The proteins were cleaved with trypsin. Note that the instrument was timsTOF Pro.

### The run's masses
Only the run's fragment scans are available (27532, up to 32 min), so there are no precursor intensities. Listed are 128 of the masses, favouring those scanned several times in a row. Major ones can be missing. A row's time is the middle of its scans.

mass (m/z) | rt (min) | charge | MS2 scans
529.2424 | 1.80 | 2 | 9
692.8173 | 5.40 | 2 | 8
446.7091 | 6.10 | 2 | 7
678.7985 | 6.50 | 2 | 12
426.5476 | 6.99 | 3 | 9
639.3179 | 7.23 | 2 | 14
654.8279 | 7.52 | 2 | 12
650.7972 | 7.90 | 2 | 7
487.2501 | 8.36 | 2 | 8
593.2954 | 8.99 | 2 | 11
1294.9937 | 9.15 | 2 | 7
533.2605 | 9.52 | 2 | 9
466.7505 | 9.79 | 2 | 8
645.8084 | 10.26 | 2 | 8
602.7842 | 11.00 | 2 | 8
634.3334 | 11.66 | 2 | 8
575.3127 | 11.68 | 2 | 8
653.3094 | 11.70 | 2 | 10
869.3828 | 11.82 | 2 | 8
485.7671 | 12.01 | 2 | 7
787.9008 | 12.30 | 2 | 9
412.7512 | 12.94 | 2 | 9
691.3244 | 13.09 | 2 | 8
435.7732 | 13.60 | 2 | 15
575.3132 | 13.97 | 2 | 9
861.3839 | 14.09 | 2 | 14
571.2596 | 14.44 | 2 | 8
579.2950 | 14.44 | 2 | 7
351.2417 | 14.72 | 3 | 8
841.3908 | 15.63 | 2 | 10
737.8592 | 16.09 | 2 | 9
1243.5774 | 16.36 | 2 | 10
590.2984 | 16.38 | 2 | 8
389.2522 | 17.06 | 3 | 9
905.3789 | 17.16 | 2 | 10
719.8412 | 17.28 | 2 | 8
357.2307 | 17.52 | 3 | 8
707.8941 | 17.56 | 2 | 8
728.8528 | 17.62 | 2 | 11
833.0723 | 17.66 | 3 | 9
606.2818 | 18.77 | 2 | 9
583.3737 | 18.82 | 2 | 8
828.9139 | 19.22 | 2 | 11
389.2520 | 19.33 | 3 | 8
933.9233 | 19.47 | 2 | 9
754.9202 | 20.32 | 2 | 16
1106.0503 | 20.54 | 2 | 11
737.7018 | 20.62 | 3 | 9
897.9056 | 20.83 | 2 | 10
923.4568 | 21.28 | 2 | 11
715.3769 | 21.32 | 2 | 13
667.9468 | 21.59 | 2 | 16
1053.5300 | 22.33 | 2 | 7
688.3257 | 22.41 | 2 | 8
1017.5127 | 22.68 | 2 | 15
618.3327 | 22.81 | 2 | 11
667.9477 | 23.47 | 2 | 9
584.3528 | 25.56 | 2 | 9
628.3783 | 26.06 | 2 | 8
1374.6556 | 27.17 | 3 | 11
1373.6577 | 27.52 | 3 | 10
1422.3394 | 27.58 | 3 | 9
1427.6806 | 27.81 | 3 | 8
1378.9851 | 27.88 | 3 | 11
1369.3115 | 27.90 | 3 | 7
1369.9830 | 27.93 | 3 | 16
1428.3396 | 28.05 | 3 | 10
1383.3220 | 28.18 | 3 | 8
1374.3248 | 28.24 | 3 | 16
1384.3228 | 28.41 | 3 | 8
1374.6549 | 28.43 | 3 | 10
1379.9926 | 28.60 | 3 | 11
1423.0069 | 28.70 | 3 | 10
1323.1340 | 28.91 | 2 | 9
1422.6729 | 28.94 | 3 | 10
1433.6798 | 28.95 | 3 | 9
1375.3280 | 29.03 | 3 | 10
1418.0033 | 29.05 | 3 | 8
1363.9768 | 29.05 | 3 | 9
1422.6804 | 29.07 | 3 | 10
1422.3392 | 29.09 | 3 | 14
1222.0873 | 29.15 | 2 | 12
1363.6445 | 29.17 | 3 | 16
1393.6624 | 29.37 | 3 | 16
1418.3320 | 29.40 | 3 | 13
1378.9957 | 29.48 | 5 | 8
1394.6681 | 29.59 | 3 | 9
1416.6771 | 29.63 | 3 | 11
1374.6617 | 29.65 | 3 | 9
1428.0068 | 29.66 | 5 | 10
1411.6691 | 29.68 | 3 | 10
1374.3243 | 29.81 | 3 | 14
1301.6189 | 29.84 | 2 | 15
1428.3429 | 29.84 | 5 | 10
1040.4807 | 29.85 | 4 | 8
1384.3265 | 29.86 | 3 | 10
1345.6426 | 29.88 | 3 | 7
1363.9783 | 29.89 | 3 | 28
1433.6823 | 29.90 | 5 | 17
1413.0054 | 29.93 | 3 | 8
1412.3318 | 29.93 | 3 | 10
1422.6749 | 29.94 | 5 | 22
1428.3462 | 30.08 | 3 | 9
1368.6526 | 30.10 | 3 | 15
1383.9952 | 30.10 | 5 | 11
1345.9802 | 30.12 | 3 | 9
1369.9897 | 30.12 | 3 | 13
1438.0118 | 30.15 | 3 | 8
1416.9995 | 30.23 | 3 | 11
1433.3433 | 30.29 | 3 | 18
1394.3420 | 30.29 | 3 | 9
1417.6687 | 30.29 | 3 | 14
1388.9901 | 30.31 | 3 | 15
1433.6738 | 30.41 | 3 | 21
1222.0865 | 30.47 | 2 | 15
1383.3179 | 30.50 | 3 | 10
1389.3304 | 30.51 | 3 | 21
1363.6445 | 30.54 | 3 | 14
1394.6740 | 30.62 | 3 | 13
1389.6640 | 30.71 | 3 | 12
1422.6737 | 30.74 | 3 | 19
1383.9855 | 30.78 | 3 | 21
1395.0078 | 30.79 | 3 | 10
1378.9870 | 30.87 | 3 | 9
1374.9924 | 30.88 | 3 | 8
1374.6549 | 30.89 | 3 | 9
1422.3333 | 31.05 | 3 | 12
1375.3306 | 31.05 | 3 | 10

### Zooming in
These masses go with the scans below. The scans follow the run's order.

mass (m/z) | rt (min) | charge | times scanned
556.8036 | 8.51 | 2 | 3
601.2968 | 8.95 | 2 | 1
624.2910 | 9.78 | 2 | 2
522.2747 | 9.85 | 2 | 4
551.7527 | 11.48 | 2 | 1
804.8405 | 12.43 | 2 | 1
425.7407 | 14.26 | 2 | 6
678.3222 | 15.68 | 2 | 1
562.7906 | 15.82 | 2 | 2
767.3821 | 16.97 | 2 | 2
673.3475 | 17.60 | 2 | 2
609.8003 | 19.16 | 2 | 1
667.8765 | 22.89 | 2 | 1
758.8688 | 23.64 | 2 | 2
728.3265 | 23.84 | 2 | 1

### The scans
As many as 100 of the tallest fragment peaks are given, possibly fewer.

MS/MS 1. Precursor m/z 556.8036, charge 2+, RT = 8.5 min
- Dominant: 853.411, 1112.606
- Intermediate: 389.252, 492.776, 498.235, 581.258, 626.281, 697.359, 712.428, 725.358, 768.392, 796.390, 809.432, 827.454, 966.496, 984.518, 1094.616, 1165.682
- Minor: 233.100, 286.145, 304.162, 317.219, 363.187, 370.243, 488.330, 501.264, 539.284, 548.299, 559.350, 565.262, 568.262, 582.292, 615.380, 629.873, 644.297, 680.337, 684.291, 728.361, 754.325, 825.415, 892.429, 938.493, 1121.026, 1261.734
Interpretation: ERDPQVAGLK
Reliability: 99%
Assigned peaks:
m/z 317.219: y3+
m/z 363.187: b6++
m/z 370.243: y4-H2O+
m/z 498.235: b4+
m/z 548.299: precursor-NH3++
m/z 615.380: y6+
m/z 626.281: b5+
m/z 697.359: a6+
m/z 712.428: y7+
m/z 725.358: b6+
m/z 768.392: a7+
m/z 796.390: b7+
m/z 825.415: a8+
m/z 827.454: y8+
m/z 853.411: b8+
m/z 966.496: b9+
m/z 1112.606: precursor+

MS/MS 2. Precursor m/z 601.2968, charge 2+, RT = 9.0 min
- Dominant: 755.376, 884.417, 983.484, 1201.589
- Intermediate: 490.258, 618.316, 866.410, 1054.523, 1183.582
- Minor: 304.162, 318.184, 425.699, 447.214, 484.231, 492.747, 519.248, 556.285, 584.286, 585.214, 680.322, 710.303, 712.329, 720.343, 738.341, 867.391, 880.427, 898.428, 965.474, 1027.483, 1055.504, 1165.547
Interpretation: FAVEHQSVER
Reliability: 99%
Assigned peaks:
m/z 304.162: y2+
m/z 318.184: b3+
m/z 447.214: b4+
m/z 490.258: y4+
m/z 519.248: y9-NH3++
m/z 556.285: a5+
m/z 584.286: b5+
m/z 618.316: y5+
m/z 712.329: b6+
m/z 738.341: y6-NH3+
m/z 755.376: y6+
m/z 866.410: y7-H2O+
m/z 867.391: y7-NH3+
m/z 880.427: b8-H2O+
m/z 884.417: y7+
m/z 898.428: b8+
m/z 965.474: y8-H2O+
m/z 983.484: y8+
m/z 1027.483: b9+
m/z 1054.523: y9+
m/z 1201.589: precursor+

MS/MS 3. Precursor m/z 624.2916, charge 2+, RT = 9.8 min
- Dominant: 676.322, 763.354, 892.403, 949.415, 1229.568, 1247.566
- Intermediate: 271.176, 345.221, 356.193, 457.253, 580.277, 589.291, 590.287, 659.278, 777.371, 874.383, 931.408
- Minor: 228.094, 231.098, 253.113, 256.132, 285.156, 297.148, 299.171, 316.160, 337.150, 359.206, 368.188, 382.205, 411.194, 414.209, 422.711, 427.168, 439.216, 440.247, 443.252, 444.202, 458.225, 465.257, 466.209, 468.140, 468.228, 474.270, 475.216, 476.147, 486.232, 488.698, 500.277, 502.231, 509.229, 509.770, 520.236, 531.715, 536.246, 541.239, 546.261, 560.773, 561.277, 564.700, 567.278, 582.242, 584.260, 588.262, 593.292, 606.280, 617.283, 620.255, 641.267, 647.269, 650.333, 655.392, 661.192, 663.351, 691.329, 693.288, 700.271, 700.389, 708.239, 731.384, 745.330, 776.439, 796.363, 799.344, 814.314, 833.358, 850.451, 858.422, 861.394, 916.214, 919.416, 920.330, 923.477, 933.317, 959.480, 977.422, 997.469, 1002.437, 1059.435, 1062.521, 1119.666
Interpretation: AGGLGESSDEVAR
Reliability: 99%
Assigned peaks:
m/z 271.176: a4+
m/z 285.156: int GGLG
m/z 299.171: b4+
m/z 345.221: y3+
m/z 356.193: b5+
m/z 466.209: y9-H2O++
m/z 474.270: y4+
m/z 475.216: y9++
m/z 589.291: y5+
m/z 676.322: y6+
m/z 763.354: y7+
m/z 874.383: y8-H2O+
m/z 892.403: y8+
m/z 931.408: y9-H2O+
m/z 949.415: y9+
m/z 1002.437: b11+
m/z 1062.521: y10+

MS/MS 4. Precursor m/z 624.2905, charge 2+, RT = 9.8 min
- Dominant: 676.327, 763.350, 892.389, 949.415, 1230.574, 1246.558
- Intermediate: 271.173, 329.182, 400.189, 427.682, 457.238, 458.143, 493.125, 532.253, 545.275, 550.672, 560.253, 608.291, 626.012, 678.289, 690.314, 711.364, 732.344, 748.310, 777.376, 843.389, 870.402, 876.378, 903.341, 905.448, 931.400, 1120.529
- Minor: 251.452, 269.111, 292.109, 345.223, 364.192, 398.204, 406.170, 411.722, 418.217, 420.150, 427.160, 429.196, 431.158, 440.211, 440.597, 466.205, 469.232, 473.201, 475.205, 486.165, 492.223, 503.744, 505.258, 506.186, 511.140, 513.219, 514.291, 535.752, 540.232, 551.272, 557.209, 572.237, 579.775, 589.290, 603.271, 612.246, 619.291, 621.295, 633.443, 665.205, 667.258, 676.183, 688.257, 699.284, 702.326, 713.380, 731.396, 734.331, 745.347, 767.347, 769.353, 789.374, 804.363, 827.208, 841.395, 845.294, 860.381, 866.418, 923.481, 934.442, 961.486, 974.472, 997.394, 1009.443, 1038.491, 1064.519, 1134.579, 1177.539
The same precursor as scan 3 and at about the same time. Recurring here: scan 3's y3+, y5+, y6+, y7+, y8+, y9+ and y9++.
Interpretation: AGGLGESSDEVAR
Reliability: 99%
Assigned peaks:
m/z 345.223: y3+
m/z 457.238: y4-NH3+
m/z 466.205: y9-H2O++
m/z 475.205: y9++
m/z 560.253: y11++
m/z 579.775: y12-H2O++
m/z 589.290: y5+
m/z 676.327: y6+
m/z 745.347: y7-H2O+
m/z 763.350: y7+
m/z 892.389: y8+
m/z 931.400: y9-H2O+
m/z 949.415: y9+

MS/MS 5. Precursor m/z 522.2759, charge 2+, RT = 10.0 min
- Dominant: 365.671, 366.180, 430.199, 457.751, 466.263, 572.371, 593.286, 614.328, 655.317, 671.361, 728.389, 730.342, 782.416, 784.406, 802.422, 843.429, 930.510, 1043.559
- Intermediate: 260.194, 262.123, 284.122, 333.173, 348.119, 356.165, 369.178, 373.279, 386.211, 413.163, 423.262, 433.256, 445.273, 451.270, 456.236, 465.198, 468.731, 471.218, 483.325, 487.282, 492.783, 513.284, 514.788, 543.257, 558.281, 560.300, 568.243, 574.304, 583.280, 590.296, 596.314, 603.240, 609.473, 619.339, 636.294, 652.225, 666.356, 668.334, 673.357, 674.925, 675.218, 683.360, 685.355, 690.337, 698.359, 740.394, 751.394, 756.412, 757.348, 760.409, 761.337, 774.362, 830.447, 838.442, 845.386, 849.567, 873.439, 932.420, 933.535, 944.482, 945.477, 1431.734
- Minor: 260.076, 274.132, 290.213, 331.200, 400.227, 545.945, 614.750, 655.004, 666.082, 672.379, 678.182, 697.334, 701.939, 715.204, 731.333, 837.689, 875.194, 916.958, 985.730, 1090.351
Interpretation: VTIHYPADK
Reliability: 99%
Assigned peaks:
m/z 333.173: y3+
m/z 365.671: y6++
m/z 433.256: b4-H2O+
m/z 451.270: b4+
m/z 513.284: precursor-H2O++
m/z 593.286: y5+
m/z 596.314: b5-H2O+
m/z 614.328: b5+
m/z 730.342: y6+
m/z 782.416: b7+
m/z 843.429: y7+
m/z 944.482: y8+

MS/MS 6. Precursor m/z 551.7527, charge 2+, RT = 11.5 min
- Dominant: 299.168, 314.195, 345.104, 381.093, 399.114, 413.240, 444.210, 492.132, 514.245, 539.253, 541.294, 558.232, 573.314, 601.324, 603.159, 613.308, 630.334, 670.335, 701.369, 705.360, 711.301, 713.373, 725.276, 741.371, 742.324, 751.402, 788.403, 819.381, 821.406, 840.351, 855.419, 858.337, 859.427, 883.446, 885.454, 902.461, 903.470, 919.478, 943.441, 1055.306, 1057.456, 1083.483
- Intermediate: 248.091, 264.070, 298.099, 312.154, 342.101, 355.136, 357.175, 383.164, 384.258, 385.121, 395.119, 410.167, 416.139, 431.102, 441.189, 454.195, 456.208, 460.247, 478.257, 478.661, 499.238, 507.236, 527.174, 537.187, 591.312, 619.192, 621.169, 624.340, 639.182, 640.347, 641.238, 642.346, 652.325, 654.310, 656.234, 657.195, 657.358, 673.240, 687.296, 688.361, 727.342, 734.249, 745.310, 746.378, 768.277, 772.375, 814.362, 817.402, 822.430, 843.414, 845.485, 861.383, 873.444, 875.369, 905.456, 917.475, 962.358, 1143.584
Interpretation: VQALEEANND
Reliability: 85%
Also possible: something unlisted (15%)
Assigned peaks:
m/z 299.168: b3+
m/z 345.104: y3-NH3+
m/z 416.139: y4-NH3+
m/z 541.294: b5+
m/z 652.325: b6-H2O+
m/z 670.335: b6+
m/z 673.240: y6-H2O+
m/z 713.373: a7+
m/z 741.371: b7+
m/z 855.419: b8+
m/z 858.337: y8-NH3+
m/z 875.369: y8+

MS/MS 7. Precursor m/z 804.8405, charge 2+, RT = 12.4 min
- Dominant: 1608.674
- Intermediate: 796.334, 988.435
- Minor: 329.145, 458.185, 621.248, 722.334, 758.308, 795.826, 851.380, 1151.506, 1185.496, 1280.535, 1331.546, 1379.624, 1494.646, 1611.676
Interpretation: NDVEYHESIDEMK
Reliability: 99%
Assigned peaks:
m/z 329.145: b3+
m/z 458.185: b4+
m/z 621.248: b5+
m/z 722.334: y6+
m/z 758.308: b6+
m/z 795.826: precursor-H2O++
m/z 796.334: precursor-NH3++
m/z 851.380: y7+
m/z 988.435: y8+
m/z 1151.506: y9+
m/z 1280.535: y10+
m/z 1331.546: b11+
m/z 1379.624: y11+
m/z 1494.646: y12+
m/z 1608.674: precursor+

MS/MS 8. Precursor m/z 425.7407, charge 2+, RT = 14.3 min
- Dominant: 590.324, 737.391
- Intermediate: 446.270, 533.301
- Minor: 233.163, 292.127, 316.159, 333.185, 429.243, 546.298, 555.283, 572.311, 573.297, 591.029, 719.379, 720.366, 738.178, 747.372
Interpretation: LFGSIGTR
Reliability: 99%
Assigned peaks:
m/z 233.163: a2+
m/z 292.127: int FGS
m/z 316.159: y3-NH3+
m/z 333.185: y3+
m/z 429.243: y4-NH3+
m/z 446.270: y4+
m/z 533.301: y5+
m/z 572.311: y6-H2O+
m/z 573.297: y6-NH3+
m/z 590.324: y6+
m/z 719.379: y7-H2O+
m/z 720.366: y7-NH3+
m/z 737.391: y7+

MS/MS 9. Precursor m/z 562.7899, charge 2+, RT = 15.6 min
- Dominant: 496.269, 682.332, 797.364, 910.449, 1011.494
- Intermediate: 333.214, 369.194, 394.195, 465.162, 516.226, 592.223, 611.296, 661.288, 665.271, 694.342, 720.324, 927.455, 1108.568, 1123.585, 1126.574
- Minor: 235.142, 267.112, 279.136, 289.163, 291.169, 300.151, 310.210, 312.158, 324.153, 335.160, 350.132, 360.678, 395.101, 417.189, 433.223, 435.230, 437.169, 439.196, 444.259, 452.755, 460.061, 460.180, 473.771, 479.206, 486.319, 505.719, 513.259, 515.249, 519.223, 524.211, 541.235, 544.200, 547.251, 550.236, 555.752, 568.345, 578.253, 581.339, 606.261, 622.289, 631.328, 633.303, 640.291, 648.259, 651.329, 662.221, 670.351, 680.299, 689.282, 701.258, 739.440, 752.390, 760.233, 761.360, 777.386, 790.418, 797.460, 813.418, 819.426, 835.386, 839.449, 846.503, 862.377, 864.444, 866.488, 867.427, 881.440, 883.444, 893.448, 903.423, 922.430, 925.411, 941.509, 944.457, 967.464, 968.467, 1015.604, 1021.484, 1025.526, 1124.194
Interpretation: ITIDADYVSK
Reliability: 99%
Assigned peaks:
m/z 310.210: b3-H2O+
m/z 333.214: y3+
m/z 350.132: int ADY
m/z 465.162: int DADY
m/z 496.269: y4+
m/z 611.296: y5+
m/z 682.332: y6+
m/z 797.364: y7+
m/z 910.449: y8+
m/z 1011.494: y9+

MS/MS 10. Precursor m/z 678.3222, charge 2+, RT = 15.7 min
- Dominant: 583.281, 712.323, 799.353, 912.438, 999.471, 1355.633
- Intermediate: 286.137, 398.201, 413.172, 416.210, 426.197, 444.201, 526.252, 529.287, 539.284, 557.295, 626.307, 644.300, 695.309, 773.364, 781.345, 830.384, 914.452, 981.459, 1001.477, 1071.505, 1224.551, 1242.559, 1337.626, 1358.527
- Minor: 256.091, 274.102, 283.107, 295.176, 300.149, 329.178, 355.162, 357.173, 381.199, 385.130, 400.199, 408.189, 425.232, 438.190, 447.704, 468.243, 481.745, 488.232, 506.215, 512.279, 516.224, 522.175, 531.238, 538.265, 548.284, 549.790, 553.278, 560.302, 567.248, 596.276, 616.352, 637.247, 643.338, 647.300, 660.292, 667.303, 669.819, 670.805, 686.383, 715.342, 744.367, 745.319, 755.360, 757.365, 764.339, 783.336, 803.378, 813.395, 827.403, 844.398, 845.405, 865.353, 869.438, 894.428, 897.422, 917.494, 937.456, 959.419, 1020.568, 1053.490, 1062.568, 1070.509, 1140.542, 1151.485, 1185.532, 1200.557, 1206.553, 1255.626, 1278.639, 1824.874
Interpretation: LGDASLSEGLEQH
Reliability: 99%
Assigned peaks:
m/z 256.091: int DAS-H2O
m/z 274.102: int DAS
m/z 286.137: b3+
m/z 329.178: a4+
m/z 357.173: b4+
m/z 413.172: y3+
m/z 416.210: a5+
m/z 426.197: b5-H2O+
m/z 444.201: b5+
m/z 526.252: y4+
m/z 539.284: b6-H2O+
m/z 557.295: b6+
m/z 583.281: y5+
m/z 626.307: b7-H2O+
m/z 669.819: precursor-NH3++
m/z 695.309: y6-NH3+
m/z 712.323: y6+
m/z 755.360: b8-H2O+
m/z 773.364: b8+
m/z 781.345: y7-H2O+
m/z 799.353: y7+
m/z 830.384: b9+
m/z 894.428: y8-H2O+
m/z 912.438: y8+
m/z 981.459: y9-H2O+
m/z 999.471: y9+
m/z 1053.490: y10-NH3+
m/z 1070.509: y10+
m/z 1185.532: y11+
m/z 1200.557: b12+
m/z 1224.551: y12-H2O+
m/z 1242.559: y12+
m/z 1355.633: precursor+

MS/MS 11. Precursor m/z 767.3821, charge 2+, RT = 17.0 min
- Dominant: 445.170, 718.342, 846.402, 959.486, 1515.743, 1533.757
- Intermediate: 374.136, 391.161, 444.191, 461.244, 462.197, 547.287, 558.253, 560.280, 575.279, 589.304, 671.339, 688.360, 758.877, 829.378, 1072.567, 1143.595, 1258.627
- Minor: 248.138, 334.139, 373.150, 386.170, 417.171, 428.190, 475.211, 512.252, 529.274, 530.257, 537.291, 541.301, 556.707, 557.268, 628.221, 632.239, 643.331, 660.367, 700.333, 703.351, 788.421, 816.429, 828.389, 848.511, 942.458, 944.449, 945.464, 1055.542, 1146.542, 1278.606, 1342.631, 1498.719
Interpretation: QFDALLQEQSAQR
Reliability: 99%
Assigned peaks:
m/z 248.138: a2+
m/z 334.139: int FDA
m/z 373.150: b3-H2O+
m/z 374.136: b3-NH3+
m/z 391.161: b3+
m/z 444.191: b4-H2O+
m/z 445.170: b4-NH3+
m/z 461.244: y4+
m/z 462.197: b4+
m/z 547.287: a5+
m/z 557.268: b5-H2O+
m/z 558.253: b5-NH3+
m/z 575.279: b5+
m/z 589.304: y5+
m/z 660.367: a6+
m/z 671.339: b6-NH3+
m/z 688.360: b6+
m/z 700.333: y6-H2O+
m/z 703.351: y12++
m/z 718.342: y6+
m/z 758.877: precursor-NH3++
m/z 788.421: a7+
m/z 816.429: b7+
m/z 828.389: y7-H2O+
m/z 829.378: y7-NH3+
m/z 846.402: y7+
m/z 942.458: y8-NH3+
m/z 945.464: b8+
m/z 959.486: y8+
m/z 1055.542: y9-NH3+
m/z 1072.567: y9+
m/z 1143.595: y10+
m/z 1258.627: y11+
m/z 1342.631: b12-NH3+
m/z 1533.757: precursor+

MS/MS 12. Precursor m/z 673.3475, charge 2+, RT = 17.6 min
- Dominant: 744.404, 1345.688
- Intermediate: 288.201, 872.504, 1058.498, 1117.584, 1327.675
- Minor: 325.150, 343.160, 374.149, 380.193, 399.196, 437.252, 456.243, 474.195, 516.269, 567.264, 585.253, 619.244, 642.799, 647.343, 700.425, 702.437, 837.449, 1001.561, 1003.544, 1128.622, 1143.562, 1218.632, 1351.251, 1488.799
Interpretation: EVNMKPIMDLR
Reliability: 99%
Assigned peaks:
m/z 288.201: y2+
m/z 325.150: b3-H2O+
m/z 343.160: b3+
m/z 474.195: b4+
m/z 516.269: y4-H2O+
m/z 647.343: y5+
m/z 744.404: y6+
m/z 872.504: y7+
m/z 1003.544: y8+
m/z 1058.498: b9+
m/z 1117.584: y9+
m/z 1345.688: precursor+

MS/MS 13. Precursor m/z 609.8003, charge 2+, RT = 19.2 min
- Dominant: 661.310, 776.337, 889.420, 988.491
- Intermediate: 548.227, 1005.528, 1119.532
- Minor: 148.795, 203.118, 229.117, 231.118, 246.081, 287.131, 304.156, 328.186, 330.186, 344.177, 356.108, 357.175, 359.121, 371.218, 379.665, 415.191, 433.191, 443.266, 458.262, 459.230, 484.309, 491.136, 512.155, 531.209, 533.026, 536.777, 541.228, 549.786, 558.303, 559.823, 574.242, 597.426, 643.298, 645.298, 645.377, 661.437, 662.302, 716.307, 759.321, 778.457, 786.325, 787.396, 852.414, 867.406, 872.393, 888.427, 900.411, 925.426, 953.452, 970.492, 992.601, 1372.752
Interpretation: VMVLDIDEER
Reliability: 99%
Assigned peaks:
m/z 203.118: a2+
m/z 229.117: int LD
m/z 231.118: b2+
m/z 287.131: y2-NH3+
m/z 304.156: y2+
m/z 328.186: int VLD
m/z 330.186: b3+
m/z 379.665: y6-H2O++
m/z 415.191: y3-H2O+
m/z 443.266: b4+
m/z 531.209: y4-NH3+
m/z 548.227: y4+
m/z 643.298: y5-H2O+
m/z 661.310: y5+
m/z 759.321: y6-NH3+
m/z 776.337: y6+
m/z 872.393: y7-NH3+
m/z 889.420: y7+
m/z 970.492: y8-H2O+
m/z 988.491: y8+
m/z 1119.532: y9+

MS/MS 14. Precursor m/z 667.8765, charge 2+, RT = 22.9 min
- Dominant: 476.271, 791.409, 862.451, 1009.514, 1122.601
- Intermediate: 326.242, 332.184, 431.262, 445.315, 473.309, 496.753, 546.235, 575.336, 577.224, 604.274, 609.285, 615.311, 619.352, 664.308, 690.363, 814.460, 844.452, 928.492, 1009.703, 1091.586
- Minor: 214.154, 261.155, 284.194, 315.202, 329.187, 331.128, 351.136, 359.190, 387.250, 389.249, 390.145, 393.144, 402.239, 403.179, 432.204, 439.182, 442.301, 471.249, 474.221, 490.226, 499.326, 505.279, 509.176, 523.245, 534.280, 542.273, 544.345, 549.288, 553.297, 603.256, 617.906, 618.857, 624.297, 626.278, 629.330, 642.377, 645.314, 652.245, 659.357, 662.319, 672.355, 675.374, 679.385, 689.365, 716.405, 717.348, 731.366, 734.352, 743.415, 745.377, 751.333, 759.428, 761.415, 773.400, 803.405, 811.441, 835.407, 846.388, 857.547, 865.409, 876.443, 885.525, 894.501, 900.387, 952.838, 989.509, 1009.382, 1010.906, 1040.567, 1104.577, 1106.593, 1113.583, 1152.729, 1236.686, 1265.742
Interpretation: VILFATDVSELK
Reliability: 99%
Assigned peaks:
m/z 326.242: b3+
m/z 403.179: int TDVS
m/z 445.315: a4+
m/z 473.309: b4+
m/z 476.271: y4+
m/z 544.345: b5+
m/z 575.336: y5+
m/z 672.355: y6-H2O+
m/z 690.363: y6+
m/z 773.400: y7-H2O+
m/z 791.409: y7+
m/z 862.451: y8+
m/z 1009.514: y9+
m/z 1104.577: y10-H2O+
m/z 1122.601: y10+

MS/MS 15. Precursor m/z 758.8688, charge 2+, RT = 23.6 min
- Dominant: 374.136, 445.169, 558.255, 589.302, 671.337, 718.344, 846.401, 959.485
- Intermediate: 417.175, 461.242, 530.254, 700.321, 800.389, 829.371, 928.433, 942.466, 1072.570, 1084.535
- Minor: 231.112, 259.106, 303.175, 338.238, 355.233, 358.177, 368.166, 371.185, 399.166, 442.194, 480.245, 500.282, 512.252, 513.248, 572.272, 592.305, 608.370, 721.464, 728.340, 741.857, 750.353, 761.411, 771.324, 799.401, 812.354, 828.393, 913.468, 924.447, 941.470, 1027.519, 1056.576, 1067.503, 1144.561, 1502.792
Against scan 11, this peptide measures about 17.03 Da lighter. Shared peaks include that scan's y4+, y5+, y6+, y7+, y8+ and y9+. Moved by the same mass: scan 11's b3+ to 374.136, b4+ to 445.169, b5+ to 558.255, b6+ to 671.337, b7+ to 799.401.
Interpretation: [Gln->pyro-Glu]-QFDALLQEQSAQR
Reliability: 99%
Assigned peaks:
m/z 231.112: a2+
m/z 259.106: b2+
m/z 303.175: y2+
m/z 355.233: int LLQ
m/z 374.136: b3+
m/z 417.175: a4+
m/z 445.169: b4+
m/z 461.242: y4+
m/z 480.245: y8++
m/z 530.254: a5+
m/z 558.255: b5+
m/z 572.272: y5-NH3+
m/z 589.302: y5+
m/z 671.337: b6+
m/z 718.344: y6+
m/z 750.353: precursor-NH3++
m/z 799.401: b7+
m/z 828.393: y7-H2O+
m/z 829.371: y7-NH3+
m/z 846.401: y7+
m/z 928.433: b8+
m/z 941.470: y8-H2O+
m/z 942.466: y8-NH3+
m/z 959.485: y8+
m/z 1072.570: y9+

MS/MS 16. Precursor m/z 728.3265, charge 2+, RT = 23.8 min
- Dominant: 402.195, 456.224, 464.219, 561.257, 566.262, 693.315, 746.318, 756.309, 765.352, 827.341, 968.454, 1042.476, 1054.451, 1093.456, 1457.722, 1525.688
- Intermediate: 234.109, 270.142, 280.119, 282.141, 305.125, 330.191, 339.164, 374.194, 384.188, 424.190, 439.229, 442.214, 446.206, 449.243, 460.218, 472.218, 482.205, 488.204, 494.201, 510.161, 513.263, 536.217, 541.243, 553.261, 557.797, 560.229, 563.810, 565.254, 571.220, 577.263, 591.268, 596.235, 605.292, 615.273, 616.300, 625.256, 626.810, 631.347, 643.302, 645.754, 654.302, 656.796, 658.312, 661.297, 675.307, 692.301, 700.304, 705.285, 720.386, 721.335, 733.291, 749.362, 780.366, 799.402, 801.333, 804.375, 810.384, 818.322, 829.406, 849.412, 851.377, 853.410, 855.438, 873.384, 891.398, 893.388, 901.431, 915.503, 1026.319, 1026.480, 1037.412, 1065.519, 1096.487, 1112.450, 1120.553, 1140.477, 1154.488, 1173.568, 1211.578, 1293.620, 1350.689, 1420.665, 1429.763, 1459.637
Interpretation: NLADFMAQYPATN
Reliability: 99%
Assigned peaks:
m/z 234.109: y2+
m/z 270.142: int PAT
m/z 282.141: b3-NH3+
m/z 384.188: y4-H2O+
m/z 402.195: y4+
m/z 460.218: int AQYP
m/z 494.201: int MAQY
m/z 561.257: b5+
m/z 565.254: y5+
m/z 675.307: y6-H2O+
m/z 692.301: b6+
m/z 693.315: y6+
m/z 746.318: b7-NH3+
m/z 873.384: b8-H2O+
m/z 891.398: b8+
m/z 1037.412: b9-NH3+
m/z 1042.476: y9+
m/z 1054.451: b9+
m/z 1140.477: y10-NH3+

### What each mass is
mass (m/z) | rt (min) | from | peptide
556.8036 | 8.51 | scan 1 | ERDPQVAGLK
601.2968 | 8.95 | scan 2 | FAVEHQSVER
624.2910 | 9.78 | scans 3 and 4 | AGGLGESSDEVAR
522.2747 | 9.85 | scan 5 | VTIHYPADK
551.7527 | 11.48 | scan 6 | VQALEEANND
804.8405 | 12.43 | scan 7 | NDVEYHESIDEMK
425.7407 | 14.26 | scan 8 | LFGSIGTR
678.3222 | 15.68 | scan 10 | LGDASLSEGLEQH
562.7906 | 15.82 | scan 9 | ITIDADYVSK
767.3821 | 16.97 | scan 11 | QFDALLQEQSAQR
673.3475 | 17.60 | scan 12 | EVNMKPIMDLR
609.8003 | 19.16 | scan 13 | VMVLDIDEER
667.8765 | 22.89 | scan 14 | VILFATDVSELK
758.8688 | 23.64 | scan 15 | [Gln->pyro-Glu]-QFDALLQEQSAQR
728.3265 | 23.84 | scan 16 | NLADFMAQYPATN